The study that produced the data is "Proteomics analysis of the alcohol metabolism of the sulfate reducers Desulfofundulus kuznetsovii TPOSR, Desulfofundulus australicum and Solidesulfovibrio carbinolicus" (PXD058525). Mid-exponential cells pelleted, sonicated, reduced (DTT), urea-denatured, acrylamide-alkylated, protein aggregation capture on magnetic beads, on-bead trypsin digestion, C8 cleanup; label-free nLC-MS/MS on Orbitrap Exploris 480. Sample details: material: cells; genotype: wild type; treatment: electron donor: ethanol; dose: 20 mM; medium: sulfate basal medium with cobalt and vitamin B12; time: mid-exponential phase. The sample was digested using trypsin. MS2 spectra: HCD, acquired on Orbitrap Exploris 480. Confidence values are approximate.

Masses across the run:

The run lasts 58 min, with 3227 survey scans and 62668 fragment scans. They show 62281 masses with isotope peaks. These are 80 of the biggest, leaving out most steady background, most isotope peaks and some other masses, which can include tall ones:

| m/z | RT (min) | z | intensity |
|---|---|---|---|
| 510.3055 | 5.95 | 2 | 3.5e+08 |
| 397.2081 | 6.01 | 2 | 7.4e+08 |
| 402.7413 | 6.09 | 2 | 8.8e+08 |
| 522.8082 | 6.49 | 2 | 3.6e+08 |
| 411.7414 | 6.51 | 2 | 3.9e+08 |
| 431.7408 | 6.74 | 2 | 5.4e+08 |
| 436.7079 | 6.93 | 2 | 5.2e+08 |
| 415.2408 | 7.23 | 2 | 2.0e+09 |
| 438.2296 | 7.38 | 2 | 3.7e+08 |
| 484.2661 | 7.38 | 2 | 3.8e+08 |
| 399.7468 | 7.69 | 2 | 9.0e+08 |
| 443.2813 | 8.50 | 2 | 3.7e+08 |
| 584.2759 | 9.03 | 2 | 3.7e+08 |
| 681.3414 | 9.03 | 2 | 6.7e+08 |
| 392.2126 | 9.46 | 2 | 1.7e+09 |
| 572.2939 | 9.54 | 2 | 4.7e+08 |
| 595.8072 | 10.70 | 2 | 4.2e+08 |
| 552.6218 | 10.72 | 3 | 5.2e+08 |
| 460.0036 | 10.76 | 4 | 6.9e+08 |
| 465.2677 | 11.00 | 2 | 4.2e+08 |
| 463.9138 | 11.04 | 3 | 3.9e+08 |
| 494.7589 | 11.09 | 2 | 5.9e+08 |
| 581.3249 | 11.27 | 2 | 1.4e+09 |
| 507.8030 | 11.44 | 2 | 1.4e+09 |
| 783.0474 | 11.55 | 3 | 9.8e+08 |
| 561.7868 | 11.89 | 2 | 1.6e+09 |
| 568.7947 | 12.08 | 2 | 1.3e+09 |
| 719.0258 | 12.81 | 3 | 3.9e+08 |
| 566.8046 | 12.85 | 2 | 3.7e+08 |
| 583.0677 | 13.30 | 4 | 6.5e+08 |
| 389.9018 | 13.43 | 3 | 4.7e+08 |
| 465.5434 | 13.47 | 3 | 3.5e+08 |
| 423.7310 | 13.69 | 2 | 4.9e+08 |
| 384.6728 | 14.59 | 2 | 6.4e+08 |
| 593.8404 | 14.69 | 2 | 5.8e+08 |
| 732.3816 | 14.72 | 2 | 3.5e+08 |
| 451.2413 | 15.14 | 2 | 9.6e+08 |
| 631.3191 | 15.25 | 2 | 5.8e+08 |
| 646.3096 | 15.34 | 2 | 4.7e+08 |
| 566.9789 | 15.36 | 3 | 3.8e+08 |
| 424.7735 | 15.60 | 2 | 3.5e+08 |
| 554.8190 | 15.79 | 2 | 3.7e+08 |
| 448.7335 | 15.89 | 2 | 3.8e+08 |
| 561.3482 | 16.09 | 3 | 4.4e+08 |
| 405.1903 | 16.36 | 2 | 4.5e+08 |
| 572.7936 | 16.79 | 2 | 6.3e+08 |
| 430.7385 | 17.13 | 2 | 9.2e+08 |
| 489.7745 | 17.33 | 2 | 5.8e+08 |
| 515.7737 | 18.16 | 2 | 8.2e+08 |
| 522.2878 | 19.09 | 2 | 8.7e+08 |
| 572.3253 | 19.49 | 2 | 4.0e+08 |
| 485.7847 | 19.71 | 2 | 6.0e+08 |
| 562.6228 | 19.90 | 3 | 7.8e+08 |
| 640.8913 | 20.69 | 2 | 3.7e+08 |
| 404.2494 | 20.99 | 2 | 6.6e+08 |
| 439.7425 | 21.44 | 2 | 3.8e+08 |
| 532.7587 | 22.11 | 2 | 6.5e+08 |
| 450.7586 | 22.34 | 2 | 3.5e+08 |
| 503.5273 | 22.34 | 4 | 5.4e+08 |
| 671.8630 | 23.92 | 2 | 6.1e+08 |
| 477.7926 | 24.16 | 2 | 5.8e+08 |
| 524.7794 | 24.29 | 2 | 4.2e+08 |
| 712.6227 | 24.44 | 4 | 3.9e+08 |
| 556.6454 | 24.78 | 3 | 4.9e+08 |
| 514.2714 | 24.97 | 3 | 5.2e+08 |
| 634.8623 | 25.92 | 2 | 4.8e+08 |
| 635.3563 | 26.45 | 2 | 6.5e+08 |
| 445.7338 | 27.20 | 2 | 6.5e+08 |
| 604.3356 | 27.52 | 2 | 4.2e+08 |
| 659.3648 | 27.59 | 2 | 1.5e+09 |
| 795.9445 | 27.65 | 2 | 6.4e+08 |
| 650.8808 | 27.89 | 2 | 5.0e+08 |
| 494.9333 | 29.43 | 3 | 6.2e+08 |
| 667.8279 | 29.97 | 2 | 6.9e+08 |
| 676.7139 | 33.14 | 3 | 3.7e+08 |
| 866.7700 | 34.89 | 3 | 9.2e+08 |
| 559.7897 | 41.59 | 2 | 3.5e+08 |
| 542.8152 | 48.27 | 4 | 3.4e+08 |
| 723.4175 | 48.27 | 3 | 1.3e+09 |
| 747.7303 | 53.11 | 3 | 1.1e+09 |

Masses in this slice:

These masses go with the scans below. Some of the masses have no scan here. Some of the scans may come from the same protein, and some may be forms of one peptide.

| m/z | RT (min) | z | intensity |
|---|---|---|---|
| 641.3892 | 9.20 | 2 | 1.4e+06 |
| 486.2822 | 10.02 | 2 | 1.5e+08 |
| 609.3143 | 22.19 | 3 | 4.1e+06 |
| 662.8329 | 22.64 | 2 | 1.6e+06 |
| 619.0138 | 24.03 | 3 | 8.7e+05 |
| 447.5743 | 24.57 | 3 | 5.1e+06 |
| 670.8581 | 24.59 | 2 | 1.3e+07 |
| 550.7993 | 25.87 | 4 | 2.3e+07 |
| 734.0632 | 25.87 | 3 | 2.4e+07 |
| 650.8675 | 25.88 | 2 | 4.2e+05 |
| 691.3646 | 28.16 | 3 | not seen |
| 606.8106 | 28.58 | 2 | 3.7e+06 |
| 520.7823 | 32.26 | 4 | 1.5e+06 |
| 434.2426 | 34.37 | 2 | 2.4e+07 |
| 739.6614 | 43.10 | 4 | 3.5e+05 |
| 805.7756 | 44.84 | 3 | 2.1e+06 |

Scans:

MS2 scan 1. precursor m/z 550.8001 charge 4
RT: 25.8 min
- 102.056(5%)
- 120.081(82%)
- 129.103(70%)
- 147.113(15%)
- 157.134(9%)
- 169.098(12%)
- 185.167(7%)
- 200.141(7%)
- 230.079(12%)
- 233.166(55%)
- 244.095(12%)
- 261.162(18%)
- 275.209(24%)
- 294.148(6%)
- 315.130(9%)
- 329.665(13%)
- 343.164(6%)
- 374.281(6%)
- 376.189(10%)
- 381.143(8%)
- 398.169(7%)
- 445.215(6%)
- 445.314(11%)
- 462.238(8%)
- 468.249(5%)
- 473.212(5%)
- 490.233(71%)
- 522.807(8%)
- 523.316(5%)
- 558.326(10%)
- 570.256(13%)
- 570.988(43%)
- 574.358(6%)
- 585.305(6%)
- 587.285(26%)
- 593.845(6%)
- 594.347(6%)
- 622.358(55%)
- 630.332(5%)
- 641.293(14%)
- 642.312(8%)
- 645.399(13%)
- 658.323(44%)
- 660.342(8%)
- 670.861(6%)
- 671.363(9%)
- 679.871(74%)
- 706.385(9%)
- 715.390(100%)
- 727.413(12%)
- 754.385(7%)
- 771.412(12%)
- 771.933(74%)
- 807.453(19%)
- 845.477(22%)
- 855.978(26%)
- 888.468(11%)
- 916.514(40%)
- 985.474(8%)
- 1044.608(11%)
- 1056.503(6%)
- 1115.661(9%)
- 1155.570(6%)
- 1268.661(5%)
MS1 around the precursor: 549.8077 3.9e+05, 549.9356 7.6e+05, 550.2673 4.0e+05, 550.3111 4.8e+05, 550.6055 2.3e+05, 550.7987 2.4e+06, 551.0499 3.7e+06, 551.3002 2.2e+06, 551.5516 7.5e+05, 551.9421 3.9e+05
Rank 1: FLDNPALADGAAKAAEAEAVKK
Match probability: 99%
Protein: Hydrogenase (C3Y92_00580, A0A4P6HFE0, Solidesulfovibrio carbinolicus)
Identified fragments: E immonium at 102.056, F immonium at 120.081, y1-H2O at 129.103, y1 at 147.113, int(PA) at 169.098, int(AK) at 200.141, int(DN) at 230.079, a2 at 233.166, int(ADG) at 244.095, b2 at 261.162, y2 at 275.209, int(ADGA) at 315.130, int(LDN) at 343.164, y3 at 374.281, b3 at 376.189, int(DNPA) at 398.169, y4 at 445.314, a4 at 462.238, int(PALAD) at 468.249, b4 at 490.233, y10 2+ at 522.807, y11 2+ at 558.326, b5-NH3 at 570.256, y18 3+ at 570.988, y5 at 574.358, b5 at 587.285, y12 2+ at 593.845, y12 2+ iso1 at 594.347, y13 2+ at 622.358, a6 at 630.332, b6-NH3 at 641.293, y6 at 645.399, b6 at 658.323, y14-H2O 2+ at 670.861, y14-NH3 2+ at 671.363, y14 2+ at 679.871, y15-H2O 2+ at 706.385, y15 2+ at 715.390, b7-NH3 at 754.385, b7 at 771.412, y16 2+ at 771.933, y17 2+ at 807.453, y8 at 845.477, y18 2+ at 855.978, y9 at 916.514, y10 at 1044.608

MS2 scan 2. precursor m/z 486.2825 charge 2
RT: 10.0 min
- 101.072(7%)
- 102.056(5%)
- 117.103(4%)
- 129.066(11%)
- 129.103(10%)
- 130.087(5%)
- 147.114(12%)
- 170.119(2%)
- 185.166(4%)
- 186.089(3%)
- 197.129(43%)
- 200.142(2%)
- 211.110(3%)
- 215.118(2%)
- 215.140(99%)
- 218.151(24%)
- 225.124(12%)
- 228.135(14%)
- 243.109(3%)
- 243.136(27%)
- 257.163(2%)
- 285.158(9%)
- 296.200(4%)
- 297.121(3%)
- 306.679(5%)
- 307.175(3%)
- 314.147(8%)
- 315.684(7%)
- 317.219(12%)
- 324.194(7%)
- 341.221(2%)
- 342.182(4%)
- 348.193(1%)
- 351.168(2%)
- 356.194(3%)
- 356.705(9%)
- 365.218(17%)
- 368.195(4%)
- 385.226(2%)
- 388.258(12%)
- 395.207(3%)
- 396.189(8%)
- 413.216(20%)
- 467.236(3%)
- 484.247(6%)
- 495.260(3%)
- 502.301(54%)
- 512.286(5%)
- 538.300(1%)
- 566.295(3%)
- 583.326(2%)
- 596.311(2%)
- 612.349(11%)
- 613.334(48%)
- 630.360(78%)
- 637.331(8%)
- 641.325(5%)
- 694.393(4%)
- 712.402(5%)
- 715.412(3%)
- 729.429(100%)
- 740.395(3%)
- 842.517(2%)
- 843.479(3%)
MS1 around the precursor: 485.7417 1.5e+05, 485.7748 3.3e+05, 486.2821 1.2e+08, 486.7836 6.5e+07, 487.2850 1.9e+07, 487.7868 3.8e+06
Rank 1: EIVQNAVAK
Match probability: 99%
Protein: Hydrogenase (C3Y92_00580, A0A4P6HFE0, Solidesulfovibrio carbinolicus)
Identified fragments: Q immonium at 101.072, a1 at 102.056, y1-H2O at 129.103, y1-NH3 at 130.087, y1 at 147.114, int(NA) at 186.089, y2-H2O at 200.142, a2 at 215.140, y2 at 218.151, b2-H2O at 225.124, int(VQ) at 228.135, int(QN) at 243.109, b2 at 243.136, int(NAV) at 285.158, int(QNA) at 314.147, y6 2+ at 315.684, y3 at 317.219, b3-H2O at 324.194, int(IVQ) at 341.221, int(VQN) at 342.182, int(NAVA) at 356.194, y7-NH3 2+ at 356.705, y7 2+ at 365.218, y4 at 388.258, int(VQNA) at 413.216, y5 at 502.301, b5-H2O at 566.295, y6-NH3 at 613.334, y6 at 630.360, b6-H2O at 637.331, y7-NH3 at 712.402, y7 at 729.429, y8 at 842.517

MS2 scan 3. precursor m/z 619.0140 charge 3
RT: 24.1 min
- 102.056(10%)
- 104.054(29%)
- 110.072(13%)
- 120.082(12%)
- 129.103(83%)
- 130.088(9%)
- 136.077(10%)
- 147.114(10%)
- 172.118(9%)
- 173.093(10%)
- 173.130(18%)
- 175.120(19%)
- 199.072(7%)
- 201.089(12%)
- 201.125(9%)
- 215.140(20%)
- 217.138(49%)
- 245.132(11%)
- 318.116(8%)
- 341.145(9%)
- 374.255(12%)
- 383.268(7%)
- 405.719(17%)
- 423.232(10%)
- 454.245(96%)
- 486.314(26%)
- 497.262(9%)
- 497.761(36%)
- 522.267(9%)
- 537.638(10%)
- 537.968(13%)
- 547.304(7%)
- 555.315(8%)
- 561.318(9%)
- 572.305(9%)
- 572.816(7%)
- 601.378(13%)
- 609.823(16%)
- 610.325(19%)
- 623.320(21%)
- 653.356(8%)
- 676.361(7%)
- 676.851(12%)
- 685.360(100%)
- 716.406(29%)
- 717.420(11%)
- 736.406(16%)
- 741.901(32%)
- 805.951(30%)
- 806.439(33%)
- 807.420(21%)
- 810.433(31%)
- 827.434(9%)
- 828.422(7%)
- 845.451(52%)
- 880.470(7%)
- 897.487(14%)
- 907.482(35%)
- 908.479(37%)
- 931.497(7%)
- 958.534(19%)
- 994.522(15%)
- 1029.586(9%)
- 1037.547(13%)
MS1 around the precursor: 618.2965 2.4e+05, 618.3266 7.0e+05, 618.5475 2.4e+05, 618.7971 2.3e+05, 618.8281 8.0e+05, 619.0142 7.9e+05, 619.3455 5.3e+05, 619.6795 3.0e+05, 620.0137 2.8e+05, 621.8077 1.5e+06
Rank 1: MIKLPENAIEDQVAKR
Match probability: 99%
Protein: Uncharacterized protein (C3Y92_15000, A0A4P6HMK7, Solidesulfovibrio carbinolicus)
Identified fragments: E immonium at 102.056, M immonium at 104.054, y1 at 175.120, a2 at 217.138, b2 at 245.132, int(PEN) at 341.145, y3 at 374.255, y7 2+ at 423.232, b4 at 486.314, y14 3+ at 537.638, y14 3+ iso1 at 537.968, y10 2+ at 572.305, y5 at 601.378, y12-H2O 2+ at 676.361, y12-NH3 2+ at 676.851, y12 2+ at 685.360, y6 at 716.406, y13 2+ at 741.901, y14 2+ at 805.951, y7-H2O at 827.434, y7-NH3 at 828.422, y7 at 845.451, b8-NH3 at 880.470, b8 at 897.487, y8 at 958.534, y9 at 1029.586

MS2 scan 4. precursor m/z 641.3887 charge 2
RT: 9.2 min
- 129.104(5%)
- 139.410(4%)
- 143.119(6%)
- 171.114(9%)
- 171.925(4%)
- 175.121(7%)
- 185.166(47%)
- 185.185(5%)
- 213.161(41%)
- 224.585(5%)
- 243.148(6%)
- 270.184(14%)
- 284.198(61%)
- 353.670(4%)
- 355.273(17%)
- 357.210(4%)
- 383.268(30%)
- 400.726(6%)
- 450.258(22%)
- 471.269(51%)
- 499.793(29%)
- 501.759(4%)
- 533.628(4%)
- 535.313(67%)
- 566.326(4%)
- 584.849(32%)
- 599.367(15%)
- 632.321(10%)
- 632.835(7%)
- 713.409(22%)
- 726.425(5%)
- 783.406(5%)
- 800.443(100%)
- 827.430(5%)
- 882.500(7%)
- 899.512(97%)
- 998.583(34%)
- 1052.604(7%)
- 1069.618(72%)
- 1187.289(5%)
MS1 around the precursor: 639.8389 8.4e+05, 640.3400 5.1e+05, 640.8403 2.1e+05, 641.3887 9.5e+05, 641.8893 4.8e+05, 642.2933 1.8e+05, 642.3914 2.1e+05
Rank 1: IVAVVSNKPQAR
Match probability: 99%
Protein: Phosphoribosylglycinamide formyltransferase (purN, A0A4V0YQD4, Solidesulfovibrio carbinolicus)
Identified fragments: int(VA-CO) at 143.119, int(VA) at 171.114, y1 at 175.121, a2 at 185.166, b2 at 213.161, int(NK) at 243.148, int(VAV) at 270.184, b3 at 284.198, a4 at 355.273, y6 2+ at 357.210, b4 at 383.268, y7 2+ at 400.726, y8 2+ at 450.258, y4 at 471.269, y9 2+ at 499.793, y10 2+ at 535.313, y11 2+ at 584.849, y5 at 599.367, y6 at 713.409, y7 at 800.443, y8 at 899.512, y9 at 998.583, y10-NH3 at 1052.604, y10 at 1069.618

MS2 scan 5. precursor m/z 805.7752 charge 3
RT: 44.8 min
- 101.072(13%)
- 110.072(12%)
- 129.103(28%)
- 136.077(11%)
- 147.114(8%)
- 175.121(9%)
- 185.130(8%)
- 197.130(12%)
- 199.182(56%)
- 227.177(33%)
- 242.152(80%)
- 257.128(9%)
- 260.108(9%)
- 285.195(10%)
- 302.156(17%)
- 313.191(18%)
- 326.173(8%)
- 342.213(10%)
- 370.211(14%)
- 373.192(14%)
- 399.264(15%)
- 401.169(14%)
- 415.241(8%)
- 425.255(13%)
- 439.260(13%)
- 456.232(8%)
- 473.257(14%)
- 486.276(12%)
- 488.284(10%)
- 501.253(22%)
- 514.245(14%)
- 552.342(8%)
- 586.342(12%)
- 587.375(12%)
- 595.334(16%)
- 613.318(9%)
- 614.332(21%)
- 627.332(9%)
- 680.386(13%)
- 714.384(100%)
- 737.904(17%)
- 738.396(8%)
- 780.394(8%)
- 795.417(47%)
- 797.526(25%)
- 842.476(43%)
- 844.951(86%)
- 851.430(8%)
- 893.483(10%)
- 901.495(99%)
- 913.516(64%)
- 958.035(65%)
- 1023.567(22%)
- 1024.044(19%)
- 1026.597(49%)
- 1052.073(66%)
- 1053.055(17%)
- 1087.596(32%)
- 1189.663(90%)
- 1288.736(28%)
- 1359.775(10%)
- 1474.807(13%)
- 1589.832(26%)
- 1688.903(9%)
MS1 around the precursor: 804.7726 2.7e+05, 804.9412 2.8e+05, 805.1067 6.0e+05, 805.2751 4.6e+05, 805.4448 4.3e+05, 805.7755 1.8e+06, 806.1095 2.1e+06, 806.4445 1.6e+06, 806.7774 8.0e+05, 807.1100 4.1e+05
Rank 1: GALAGMLLVDDAVYLAKPEIAER
Match probability: 99%
Protein: Peroxiredoxin (C3Y92_03355, A0A4P6HKD5, Solidesulfovibrio carbinolicus)
Identified fragments: a2 at 101.072, Y immonium at 136.077, y1 at 175.121, int(AL) at 185.130, int(LL-CO) at 199.182, int(LL) at 227.177, b3 at 242.152, int(AGM) at 260.108, a4 at 285.195, int(GML) at 302.156, b4 at 313.191, b5 at 370.211, int(LAGM) at 373.192, int(VDDA) at 401.169, int(GMLL) at 415.241, a6 at 473.257, y4 at 488.284, b6 at 501.253, y10-H2O 2+ at 586.342, y10 2+ at 595.334, b7 at 614.332, y12 2+ at 680.386, y6 at 714.384, y13 2+ at 737.904, y14 2+ at 795.417, y7 at 842.476, y15 2+ at 844.951, y16 2+ at 901.495, y8 at 913.516, y17 2+ at 958.035, y18 2+ at 1023.567, y9 at 1026.597, y19 2+ at 1052.073, y20 2+ at 1087.596, y10 at 1189.663, y11 at 1288.736, y12 at 1359.775, y13 at 1474.807, y14 at 1589.832, y15 at 1688.903

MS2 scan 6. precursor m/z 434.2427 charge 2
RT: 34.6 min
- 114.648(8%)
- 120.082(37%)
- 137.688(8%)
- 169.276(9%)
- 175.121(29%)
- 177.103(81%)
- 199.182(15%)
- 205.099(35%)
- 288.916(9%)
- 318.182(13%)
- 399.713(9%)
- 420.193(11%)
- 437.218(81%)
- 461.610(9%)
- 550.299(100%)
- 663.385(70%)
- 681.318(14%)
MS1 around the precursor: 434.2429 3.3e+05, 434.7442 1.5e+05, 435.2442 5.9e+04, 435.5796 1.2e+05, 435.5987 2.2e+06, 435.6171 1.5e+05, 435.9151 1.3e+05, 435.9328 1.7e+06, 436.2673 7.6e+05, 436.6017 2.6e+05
Rank 1: GFLIFDR
Match probability: 98%
Protein: Hydrogenase (C3Y92_00580, A0A4P6HFE0, Solidesulfovibrio carbinolicus)
Identified fragments: F immonium at 120.082, y1 at 175.121, a2 at 177.103, b2 at 205.099, b3 at 318.182, y3-NH3 at 420.193, y3 at 437.218, y4 at 550.299, y5 at 663.385

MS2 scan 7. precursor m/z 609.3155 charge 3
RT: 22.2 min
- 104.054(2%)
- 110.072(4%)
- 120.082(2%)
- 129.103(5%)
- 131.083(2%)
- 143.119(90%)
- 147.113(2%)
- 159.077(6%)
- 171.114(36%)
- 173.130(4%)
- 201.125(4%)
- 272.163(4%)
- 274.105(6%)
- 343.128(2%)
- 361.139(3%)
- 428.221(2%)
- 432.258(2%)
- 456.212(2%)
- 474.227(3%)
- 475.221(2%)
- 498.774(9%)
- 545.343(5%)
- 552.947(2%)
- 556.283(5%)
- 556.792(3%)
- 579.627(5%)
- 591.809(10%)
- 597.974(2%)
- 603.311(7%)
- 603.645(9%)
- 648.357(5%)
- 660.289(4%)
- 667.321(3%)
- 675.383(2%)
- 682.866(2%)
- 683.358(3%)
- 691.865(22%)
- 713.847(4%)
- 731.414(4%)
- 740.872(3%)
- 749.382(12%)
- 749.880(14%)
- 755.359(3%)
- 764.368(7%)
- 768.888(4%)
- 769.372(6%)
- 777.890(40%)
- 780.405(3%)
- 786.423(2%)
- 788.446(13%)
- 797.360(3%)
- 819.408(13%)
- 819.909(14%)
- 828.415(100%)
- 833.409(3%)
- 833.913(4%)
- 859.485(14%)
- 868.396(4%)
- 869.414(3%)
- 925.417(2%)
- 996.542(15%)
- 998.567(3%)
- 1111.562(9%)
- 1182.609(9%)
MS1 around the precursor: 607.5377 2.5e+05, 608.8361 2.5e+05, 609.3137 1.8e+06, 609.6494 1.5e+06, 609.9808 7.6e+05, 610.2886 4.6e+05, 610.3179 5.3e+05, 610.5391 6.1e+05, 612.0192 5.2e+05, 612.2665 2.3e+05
Rank 1: AVTGDSLADHAGWLREK
Match probability: 99%
Protein: Peroxiredoxin (C3Y92_03355, A0A4P6HKD5, Solidesulfovibrio carbinolicus)
Identified fragments: H immonium at 110.072, y1-H2O at 129.103, int(TG-CO) at 131.083, a2 at 143.119, y1 at 147.113, int(TG) at 159.077, b2 at 171.114, int(VT-CO) at 173.130, int(VT) at 201.125, b3 at 272.163, int(TGD) at 274.105, int(TGDS) at 361.139, y3 at 432.258, b10-H2O 2+ at 475.221, y8 2+ at 498.774, y4 at 545.343, y9 2+ at 556.283, y10 2+ at 591.809, p-H2O 3+ at 603.311, p-NH3 3+ at 603.645, y11 2+ at 648.357, y12-H2O 2+ at 682.866, y12-NH3 2+ at 683.358, y12 2+ at 691.865, y5 at 731.414, y13-NH3 2+ at 740.872, y13 2+ at 749.382, y13 2+ iso1 at 749.880, y14-H2O 2+ at 768.888, y14-NH3 2+ at 769.372, y14 2+ at 777.890, y6 at 788.446, y15-H2O 2+ at 819.408, y15-NH3 2+ at 819.909, y15 2+ at 828.415, y7 at 859.485, y8 at 996.542, y9 at 1111.562, y10 at 1182.609

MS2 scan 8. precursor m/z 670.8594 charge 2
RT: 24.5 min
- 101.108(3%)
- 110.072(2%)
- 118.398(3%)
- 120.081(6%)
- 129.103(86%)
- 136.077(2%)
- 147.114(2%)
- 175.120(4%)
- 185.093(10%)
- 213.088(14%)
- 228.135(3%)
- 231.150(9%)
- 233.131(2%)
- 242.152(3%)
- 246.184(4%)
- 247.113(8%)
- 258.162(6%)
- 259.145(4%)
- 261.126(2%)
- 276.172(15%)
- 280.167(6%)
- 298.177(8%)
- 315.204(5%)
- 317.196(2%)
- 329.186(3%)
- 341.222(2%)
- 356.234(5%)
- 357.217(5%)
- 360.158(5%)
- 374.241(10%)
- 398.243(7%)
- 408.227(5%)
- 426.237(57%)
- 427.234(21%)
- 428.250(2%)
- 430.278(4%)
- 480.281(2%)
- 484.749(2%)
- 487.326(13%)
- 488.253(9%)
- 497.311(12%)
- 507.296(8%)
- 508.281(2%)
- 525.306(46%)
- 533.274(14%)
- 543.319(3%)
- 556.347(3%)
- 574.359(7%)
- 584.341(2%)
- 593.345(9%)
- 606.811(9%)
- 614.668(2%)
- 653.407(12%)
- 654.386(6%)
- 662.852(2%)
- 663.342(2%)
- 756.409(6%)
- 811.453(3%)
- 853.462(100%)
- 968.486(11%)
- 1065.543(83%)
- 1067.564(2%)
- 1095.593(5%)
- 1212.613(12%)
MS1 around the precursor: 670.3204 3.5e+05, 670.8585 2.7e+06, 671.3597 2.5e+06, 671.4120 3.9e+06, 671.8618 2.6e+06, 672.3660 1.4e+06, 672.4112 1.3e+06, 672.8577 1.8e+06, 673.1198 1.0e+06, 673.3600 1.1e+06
Rank 1: KFPDPYYIAAR
Match probability: 99%
Protein: Hydrogenase (C3Y92_00580, A0A4P6HFE0, Solidesulfovibrio carbinolicus)
Identified fragments: a1 at 101.108, F immonium at 120.081, Y immonium at 136.077, y1 at 175.120, int(PD-CO) at 185.093, int(PD) at 213.088, int(PY-CO) at 233.131, b2-H2O at 258.162, b2-NH3 at 259.145, int(PY) at 261.126, b2 at 276.172, y3 at 317.196, int(FPD) at 360.158, y7 2+ at 427.234, y4 at 430.278, y8 2+ at 484.749, b4 at 488.253, y9 2+ at 533.274, y5 at 593.345, y10 2+ at 606.811, y6 at 756.409, y7 at 853.462, y8 at 968.486, y9 at 1065.543, y10 at 1212.613

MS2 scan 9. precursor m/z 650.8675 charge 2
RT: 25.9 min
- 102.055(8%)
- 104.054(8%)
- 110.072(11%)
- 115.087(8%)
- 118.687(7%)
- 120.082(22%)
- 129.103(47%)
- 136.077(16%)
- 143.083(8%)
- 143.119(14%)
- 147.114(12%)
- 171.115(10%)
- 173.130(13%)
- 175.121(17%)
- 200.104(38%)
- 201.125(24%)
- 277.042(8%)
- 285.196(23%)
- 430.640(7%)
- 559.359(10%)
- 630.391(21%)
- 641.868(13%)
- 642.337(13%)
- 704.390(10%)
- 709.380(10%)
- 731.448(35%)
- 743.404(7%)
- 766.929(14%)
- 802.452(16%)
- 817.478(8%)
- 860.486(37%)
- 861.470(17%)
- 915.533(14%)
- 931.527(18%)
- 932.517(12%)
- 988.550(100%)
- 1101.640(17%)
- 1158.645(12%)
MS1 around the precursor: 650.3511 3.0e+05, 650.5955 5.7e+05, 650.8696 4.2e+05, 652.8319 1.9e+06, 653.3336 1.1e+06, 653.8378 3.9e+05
Rank 1: AAGLGAETASLALR
Match probability: 99%
Protein: Spore protein YkvP/CgeB glycosyl transferase-like domain-containing protein (C3Y92_06740, A0A4P6HP79, Solidesulfovibrio carbinolicus)
Identified fragments: E immonium at 102.055, a2 at 115.087, b2 at 143.083, int(GL-CO) at 143.119, int(GL) at 171.115, int(SL-CO) at 173.130, y1 at 175.121, b3 at 200.104, int(SL) at 201.125, y5 at 559.359, y6 at 630.391, p-H2O 2+ at 641.868, y7 at 731.448, y8 at 860.486, y9 at 931.527, y10 at 988.550, y11 at 1101.640, y12 at 1158.645

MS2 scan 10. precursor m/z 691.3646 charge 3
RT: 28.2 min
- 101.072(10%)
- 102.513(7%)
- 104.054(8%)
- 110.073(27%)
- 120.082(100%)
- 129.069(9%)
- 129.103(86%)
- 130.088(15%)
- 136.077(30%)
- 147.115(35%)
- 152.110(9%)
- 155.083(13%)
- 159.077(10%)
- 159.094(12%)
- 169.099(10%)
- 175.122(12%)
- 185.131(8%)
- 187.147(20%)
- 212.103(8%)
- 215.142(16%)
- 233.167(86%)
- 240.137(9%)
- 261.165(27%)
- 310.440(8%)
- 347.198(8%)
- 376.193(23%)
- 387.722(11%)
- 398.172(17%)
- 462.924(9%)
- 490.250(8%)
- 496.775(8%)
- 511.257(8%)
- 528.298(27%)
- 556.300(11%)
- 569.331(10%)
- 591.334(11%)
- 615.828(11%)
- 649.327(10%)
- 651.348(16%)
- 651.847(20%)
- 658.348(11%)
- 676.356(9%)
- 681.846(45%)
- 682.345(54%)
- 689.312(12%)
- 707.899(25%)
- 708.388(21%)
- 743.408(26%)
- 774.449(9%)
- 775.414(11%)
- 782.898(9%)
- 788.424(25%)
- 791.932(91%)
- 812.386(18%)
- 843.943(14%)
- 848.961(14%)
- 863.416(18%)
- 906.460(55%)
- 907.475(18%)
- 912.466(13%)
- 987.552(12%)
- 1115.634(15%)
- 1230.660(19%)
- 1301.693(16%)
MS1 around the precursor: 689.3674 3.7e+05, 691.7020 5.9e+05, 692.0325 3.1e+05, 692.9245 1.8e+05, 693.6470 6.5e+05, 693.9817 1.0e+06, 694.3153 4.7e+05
Compared with scan 1, the neutral mass is about 128.10 Da lighter. The peaks in common include that scan's b2, b3 and y1. Moved by the same mass, divided by the ion's charge: that scan's y9 to 788.424 (y8 here), y14 2+ to 615.828 (y13 2+ here), y15 2+ to 651.348 (y14 2+ here), y16 2+ to 707.899 (y15 2+ here), y17 2+ to 743.408 (y16 2+ here).
Rank 1: FLDNPALADGAAKAAEAEAVK
Match probability: 90%
Protein: Hydrogenase (C3Y92_00580, A0A4P6HFE0, Solidesulfovibrio carbinolicus)
Identified fragments: int(GA-CO) at 101.072, F immonium at 120.082, int(GA) at 129.069, y1-H2O at 129.103, y1-NH3 at 130.088, y1 at 147.115, int(PA) at 169.099, int(AL) at 185.131, a2 at 233.167, b2 at 261.165, b3 at 376.193, int(DNPA) at 398.172, y13 2+ at 615.828, y14 2+ at 651.348, y14 2+ iso1 at 651.847, y15 2+ at 707.899, y16 2+ at 743.408, y8 at 788.424, y17 2+ at 791.932, y18 2+ at 848.961, y19 2+ at 906.460, y10 at 987.552, y12 at 1115.634, y13 at 1230.660, y14 at 1301.693

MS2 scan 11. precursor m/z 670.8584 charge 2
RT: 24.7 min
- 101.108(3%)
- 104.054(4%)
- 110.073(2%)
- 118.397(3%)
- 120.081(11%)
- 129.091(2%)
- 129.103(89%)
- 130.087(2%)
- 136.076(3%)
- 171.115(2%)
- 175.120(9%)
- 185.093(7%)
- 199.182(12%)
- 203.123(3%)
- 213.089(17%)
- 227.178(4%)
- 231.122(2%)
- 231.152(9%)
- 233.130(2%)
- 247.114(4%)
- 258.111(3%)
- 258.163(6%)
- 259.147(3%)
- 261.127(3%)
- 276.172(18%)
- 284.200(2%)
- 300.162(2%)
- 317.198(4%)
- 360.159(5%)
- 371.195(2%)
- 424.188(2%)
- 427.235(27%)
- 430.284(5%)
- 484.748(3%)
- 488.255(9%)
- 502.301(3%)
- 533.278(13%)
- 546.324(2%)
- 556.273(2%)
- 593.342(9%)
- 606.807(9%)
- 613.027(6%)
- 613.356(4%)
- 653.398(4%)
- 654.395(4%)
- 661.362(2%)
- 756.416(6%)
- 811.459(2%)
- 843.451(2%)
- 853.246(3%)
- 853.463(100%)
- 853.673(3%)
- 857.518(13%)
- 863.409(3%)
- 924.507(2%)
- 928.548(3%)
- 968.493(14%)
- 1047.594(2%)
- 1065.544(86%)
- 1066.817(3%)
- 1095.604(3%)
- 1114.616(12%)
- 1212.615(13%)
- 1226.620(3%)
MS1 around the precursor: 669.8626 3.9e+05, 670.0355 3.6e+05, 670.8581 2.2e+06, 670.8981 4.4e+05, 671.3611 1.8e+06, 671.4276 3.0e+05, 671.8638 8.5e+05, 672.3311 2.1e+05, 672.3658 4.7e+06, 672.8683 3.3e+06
Same precursor as scan 8 and at about the same time. Shared peaks include that scan's y7, y7 2+, y8, y8 2+, y9, y9 2+, y10 and y10 2+.
Rank 1: KFPDPYYIAAR
Match probability: 99%
Protein: Hydrogenase (C3Y92_00580, A0A4P6HFE0, Solidesulfovibrio carbinolicus)
Identified fragments: a1 at 101.108, F immonium at 120.081, Y immonium at 136.076, y1 at 175.120, int(PD-CO) at 185.093, int(PD) at 213.089, int(PY-CO) at 233.130, b2-H2O at 258.163, b2-NH3 at 259.147, int(PY) at 261.127, b2 at 276.172, y3 at 317.198, int(FPD) at 360.159, int(PYY) at 424.188, y7 2+ at 427.235, y4 at 430.284, y8 2+ at 484.748, b4 at 488.255, y9 2+ at 533.278, y5 at 593.342, y10 2+ at 606.807, y6 at 756.416, y7 at 853.463, y8 at 968.493, y9 at 1065.544, y10 at 1212.615

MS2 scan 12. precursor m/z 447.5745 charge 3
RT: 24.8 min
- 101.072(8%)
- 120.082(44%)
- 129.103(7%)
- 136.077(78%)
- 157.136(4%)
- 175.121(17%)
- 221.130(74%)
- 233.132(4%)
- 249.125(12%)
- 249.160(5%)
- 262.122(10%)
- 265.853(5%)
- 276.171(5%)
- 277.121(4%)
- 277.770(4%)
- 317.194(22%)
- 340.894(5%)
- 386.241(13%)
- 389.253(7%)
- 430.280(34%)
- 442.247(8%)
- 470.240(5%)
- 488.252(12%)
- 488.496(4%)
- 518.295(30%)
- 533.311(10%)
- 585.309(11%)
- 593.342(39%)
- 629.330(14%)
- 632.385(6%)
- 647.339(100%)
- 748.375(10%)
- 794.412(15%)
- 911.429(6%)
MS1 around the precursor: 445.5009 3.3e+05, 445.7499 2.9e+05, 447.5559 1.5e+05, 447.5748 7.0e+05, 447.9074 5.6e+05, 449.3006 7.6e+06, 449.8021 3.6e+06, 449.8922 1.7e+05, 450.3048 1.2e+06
Same neutral mass as scan 11, in a different charge state and at about the same time. The peaks in common include that scan's b2, b4, y1, y3, y4 and y5.
Rank 1: KFPDPYYIAAR
Match probability: 99%
Protein: Hydrogenase (C3Y92_00580, A0A4P6HFE0, Solidesulfovibrio carbinolicus)
Identified fragments: F immonium at 120.082, Y immonium at 136.077, y1 at 175.121, b2 at 276.171, y3 at 317.194, y4 at 430.280, b4-H2O at 470.240, b4 at 488.252, b5 at 585.309, y5 at 593.342, b6 at 748.375, b7 at 911.429

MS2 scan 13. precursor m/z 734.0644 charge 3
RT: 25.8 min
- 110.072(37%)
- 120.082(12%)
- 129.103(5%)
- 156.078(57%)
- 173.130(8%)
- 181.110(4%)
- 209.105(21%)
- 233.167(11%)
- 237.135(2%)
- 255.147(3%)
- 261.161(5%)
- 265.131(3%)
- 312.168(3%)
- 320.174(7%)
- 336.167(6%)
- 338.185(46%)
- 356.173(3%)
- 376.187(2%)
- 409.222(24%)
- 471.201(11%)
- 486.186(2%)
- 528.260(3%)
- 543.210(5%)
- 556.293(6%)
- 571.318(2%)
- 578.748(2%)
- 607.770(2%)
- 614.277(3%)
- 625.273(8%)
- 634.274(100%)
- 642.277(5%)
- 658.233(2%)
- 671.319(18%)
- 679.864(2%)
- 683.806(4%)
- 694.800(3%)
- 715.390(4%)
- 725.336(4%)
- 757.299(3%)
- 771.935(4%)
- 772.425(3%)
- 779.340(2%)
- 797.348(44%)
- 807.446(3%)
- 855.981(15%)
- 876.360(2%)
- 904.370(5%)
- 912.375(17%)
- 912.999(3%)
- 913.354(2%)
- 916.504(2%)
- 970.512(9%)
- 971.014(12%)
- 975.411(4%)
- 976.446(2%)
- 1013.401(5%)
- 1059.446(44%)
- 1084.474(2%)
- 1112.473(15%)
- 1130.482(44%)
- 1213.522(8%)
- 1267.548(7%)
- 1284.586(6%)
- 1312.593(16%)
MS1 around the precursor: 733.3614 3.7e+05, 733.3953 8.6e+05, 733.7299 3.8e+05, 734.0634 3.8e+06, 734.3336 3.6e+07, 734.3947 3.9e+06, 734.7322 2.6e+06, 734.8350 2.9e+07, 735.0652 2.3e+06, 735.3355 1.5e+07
The same neutral mass as scan 1, in a different charge state and at about the same time. The peaks in common include scan 1's b2, b3, y9, y14 2+, y15 2+, y16 2+, y17 2+ and y18 2+.
Rank 1: FLDNPALADGAAKAAEAEAVKK
Match probability: 90%
Protein: Hydrogenase (C3Y92_00580, A0A4P6HFE0, Solidesulfovibrio carbinolicus)
Identified fragments: F immonium at 120.082, y1-H2O at 129.103, a2 at 233.167, b2 at 261.161, b3 at 376.187, y14 2+ at 679.864, y15 2+ at 715.390, y16 2+ at 771.935, y17 2+ at 807.446, y18 2+ at 855.981, y19 2+ at 912.999, y9 at 916.504, y20 2+ at 970.512, y20 2+ iso1 at 971.014

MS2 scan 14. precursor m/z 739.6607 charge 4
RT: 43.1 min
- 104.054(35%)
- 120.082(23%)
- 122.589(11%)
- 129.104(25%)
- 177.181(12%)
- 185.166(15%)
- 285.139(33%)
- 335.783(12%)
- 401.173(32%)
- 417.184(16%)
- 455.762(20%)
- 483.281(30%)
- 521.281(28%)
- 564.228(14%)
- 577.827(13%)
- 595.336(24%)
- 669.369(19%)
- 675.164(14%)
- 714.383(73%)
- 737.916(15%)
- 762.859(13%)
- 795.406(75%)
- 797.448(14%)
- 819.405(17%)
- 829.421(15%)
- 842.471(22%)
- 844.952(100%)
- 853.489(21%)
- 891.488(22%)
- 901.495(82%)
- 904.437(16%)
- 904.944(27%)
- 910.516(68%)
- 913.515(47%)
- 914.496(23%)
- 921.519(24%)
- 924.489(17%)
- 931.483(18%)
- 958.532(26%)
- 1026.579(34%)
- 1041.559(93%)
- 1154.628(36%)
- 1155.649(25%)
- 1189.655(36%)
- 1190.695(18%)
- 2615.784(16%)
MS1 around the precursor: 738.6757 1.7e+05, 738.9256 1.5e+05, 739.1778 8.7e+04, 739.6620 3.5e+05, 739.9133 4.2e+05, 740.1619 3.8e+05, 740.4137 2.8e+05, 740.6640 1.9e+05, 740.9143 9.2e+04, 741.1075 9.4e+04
Relative to scan 5, the neutral mass is about 540.31 Da heavier. Recurring here: that scan's y7, y8, y9, y10, y10 2+, y14 2+, y15 2+ and y16 2+. Moved by the same mass: scan 5's b4 to 853.489 (b9 here), b5 to 910.516 (b10 here), b6 to 1041.559 (b11 here), b7 to 1154.628 (b12 here).
Rank 1: LAAERGALAGMLLVDDAVYLAKPEIAER
Match probability: 90%
Protein: Peroxiredoxin (C3Y92_03355, A0A4P6HKD5, Solidesulfovibrio carbinolicus)
Identified fragments: M immonium at 104.054, b10 2+ at 455.762, b11 2+ at 521.281, b12 2+ at 577.827, y10 2+ at 595.336, b7 at 669.369, y6 at 714.383, y14 2+ at 795.406, y7 at 842.471, y15 2+ at 844.952, b9 at 853.489, y16 2+ at 901.495, b10 at 910.516, y8 at 913.515, y26 3+ at 924.489, y9 at 1026.579, b11 at 1041.559, b12 at 1154.628, y10 at 1189.655

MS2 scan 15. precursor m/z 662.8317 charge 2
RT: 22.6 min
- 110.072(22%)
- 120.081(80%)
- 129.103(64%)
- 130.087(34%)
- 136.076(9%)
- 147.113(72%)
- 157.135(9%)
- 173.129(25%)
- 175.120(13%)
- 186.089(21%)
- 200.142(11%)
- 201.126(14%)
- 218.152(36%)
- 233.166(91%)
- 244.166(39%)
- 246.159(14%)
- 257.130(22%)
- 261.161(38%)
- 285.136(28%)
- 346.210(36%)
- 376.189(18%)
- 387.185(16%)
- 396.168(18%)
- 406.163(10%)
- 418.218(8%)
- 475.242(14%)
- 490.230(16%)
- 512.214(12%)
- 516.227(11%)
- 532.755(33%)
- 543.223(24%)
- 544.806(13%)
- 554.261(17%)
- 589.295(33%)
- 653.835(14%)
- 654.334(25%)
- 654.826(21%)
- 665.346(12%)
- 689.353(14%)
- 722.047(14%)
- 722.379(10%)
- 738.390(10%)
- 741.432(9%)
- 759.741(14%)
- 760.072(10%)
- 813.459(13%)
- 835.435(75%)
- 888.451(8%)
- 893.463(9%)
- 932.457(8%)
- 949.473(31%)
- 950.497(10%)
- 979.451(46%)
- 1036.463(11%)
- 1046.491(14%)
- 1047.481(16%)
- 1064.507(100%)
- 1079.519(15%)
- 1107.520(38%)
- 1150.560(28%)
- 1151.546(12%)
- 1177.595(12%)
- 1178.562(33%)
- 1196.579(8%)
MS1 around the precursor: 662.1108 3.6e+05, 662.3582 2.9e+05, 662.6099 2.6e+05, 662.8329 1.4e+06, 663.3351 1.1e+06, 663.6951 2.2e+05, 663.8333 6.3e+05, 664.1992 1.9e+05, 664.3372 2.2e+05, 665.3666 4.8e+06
Relative to scan 10, this peptide measures about 747.42 Da lighter. The peaks in common include scan 10's b2, b3 and y1. Moved by the same mass, divided by the ion's charge: scan 10's y14 to 554.261 (y6 here), y17 2+ to 418.218 (y9 2+ here), y18 2+ to 475.242 (y10 2+ here), y19 2+ to 532.755 (y11 2+ here).
Rank 1: FLDNPALADGAAK + a sodium ion in place of a proton (+21.982 Da) (site open)
Match probability: 90%
Protein: Hydrogenase (C3Y92_00580, A0A4P6HFE0, Solidesulfovibrio carbinolicus)
Identified fragments: F immonium at 120.081, y1-H2O at 129.103, y1-NH3 at 130.087, y1 at 147.113, y2-H2O at 200.142, y2-NH3 at 201.126, y2 at 218.152, a2 at 233.166, b2 at 261.161, y4 at 346.210, b3 at 376.189, y9 2+ at 418.218, y10 2+ at 475.242, b4 at 490.230, y11 2+ at 532.755, y6 at 554.261, y12 2+ at 589.295, p-H2O 2+ at 653.835, y8 at 738.390, y9 at 835.435, y10-NH3 at 932.457, y10 at 949.473, b9 at 979.451, b10 at 1036.463, y11-H2O at 1046.491, y11-NH3 at 1047.481, y11 at 1064.507, a11 at 1079.519, b11 at 1107.520, a12 at 1150.560, y12 at 1177.595, b12 at 1178.562

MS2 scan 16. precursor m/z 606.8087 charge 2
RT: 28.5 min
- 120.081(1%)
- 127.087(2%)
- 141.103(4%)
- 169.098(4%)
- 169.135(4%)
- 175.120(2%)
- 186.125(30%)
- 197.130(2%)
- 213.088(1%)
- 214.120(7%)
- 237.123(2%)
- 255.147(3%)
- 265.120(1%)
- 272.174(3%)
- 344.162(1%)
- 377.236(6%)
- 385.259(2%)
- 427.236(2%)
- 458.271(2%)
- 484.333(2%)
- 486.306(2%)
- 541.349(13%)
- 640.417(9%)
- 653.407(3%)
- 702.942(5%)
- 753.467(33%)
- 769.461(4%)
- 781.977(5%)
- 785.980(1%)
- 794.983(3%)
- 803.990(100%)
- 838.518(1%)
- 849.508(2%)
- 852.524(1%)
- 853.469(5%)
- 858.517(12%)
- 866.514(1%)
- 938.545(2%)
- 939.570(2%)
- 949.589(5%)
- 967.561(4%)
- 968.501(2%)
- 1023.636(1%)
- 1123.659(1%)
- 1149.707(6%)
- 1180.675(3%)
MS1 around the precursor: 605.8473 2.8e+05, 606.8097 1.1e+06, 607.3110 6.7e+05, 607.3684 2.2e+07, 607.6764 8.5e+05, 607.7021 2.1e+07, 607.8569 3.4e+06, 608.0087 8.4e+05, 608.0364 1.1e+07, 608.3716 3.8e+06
Compared with scan 11, this peptide measures about 128.10 Da lighter. The peaks in common include that scan's y1, y7, y7 2+ and y8.
Rank 1: FPDPYYIAAR
Match probability: 90%
Protein: Hydrogenase (C3Y92_00580, A0A4P6HFE0, Solidesulfovibrio carbinolicus)
Identified fragments: F immonium at 120.081, y1 at 175.120, y7 2+ at 427.236, y7 at 853.469, y8 at 968.501
Probably mixed in: NVTTVRPIGIEVGVLPR (3+, m/z 607.37): b2 at 214.120, y2 at 272.174, y3 at 385.259, y5 at 541.349, y6 at 640.417, y7 at 769.461, b9 at 938.545, b11 at 1180.675

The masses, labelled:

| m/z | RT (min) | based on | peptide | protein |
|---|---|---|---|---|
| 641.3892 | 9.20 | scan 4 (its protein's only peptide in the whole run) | IVAVVSNKPQAR | purN (rests on one peptide) |
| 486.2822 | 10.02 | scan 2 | EIVQNAVAK | Hydrogenase (A0A4P6HFE0) |
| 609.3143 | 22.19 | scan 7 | AVTGDSLADHAGWLREK | Peroxiredoxin (A0A4P6HKD5) |
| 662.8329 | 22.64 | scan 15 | FLDNPALADGAAK with a sodium ion in place of a proton (+21.982 Da); the site is not settled | Hydrogenase (A0A4P6HFE0) |
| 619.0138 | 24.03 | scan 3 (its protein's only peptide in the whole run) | MIKLPENAIEDQVAKR | Uncharacterized protein (A0A4P6HMK7) (rests on one peptide) |
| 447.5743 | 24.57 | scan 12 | KFPDPYYIAAR | Hydrogenase (A0A4P6HFE0) |
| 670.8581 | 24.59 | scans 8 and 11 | KFPDPYYIAAR | Hydrogenase (A0A4P6HFE0) |
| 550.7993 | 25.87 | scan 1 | FLDNPALADGAAKAAEAEAVKK | Hydrogenase (A0A4P6HFE0) |
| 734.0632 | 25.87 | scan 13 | FLDNPALADGAAKAAEAEAVKK | Hydrogenase (A0A4P6HFE0) |
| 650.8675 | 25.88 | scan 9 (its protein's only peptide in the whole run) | AAGLGAETASLALR | Spore protein YkvP/CgeB glycosyl transferase-like domain-containing protein (A0A4P6HP79) (rests on one peptide) |
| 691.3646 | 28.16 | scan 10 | FLDNPALADGAAKAAEAEAVK | Hydrogenase (A0A4P6HFE0) |
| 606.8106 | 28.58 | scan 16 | FPDPYYIAAR | Hydrogenase (A0A4P6HFE0) |
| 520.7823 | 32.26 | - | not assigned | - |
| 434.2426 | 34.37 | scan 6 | GFLIFDR | Hydrogenase (A0A4P6HFE0) |
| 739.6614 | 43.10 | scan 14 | LAAERGALAGMLLVDDAVYLAKPEIAER | Peroxiredoxin (A0A4P6HKD5) |
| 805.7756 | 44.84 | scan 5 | GALAGMLLVDDAVYLAKPEIAER | Peroxiredoxin (A0A4P6HKD5) |

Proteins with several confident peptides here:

- Scans 1, 2, 6, 8, 10, 11, 12, 13, 15 and 16: 7 peptides of Hydrogenase (C3Y92_00580, A0A4P6HFE0, Solidesulfovibrio carbinolicus). These scans cover residues 106-112, 118-128, 183-204 and 337-345 of its 348 residues.
- Scans 5, 7 and 14: 3 peptides of Peroxiredoxin (C3Y92_03355, A0A4P6HKD5, Solidesulfovibrio carbinolicus). These scans cover residues 27-54 and 57-73 of its 122 residues.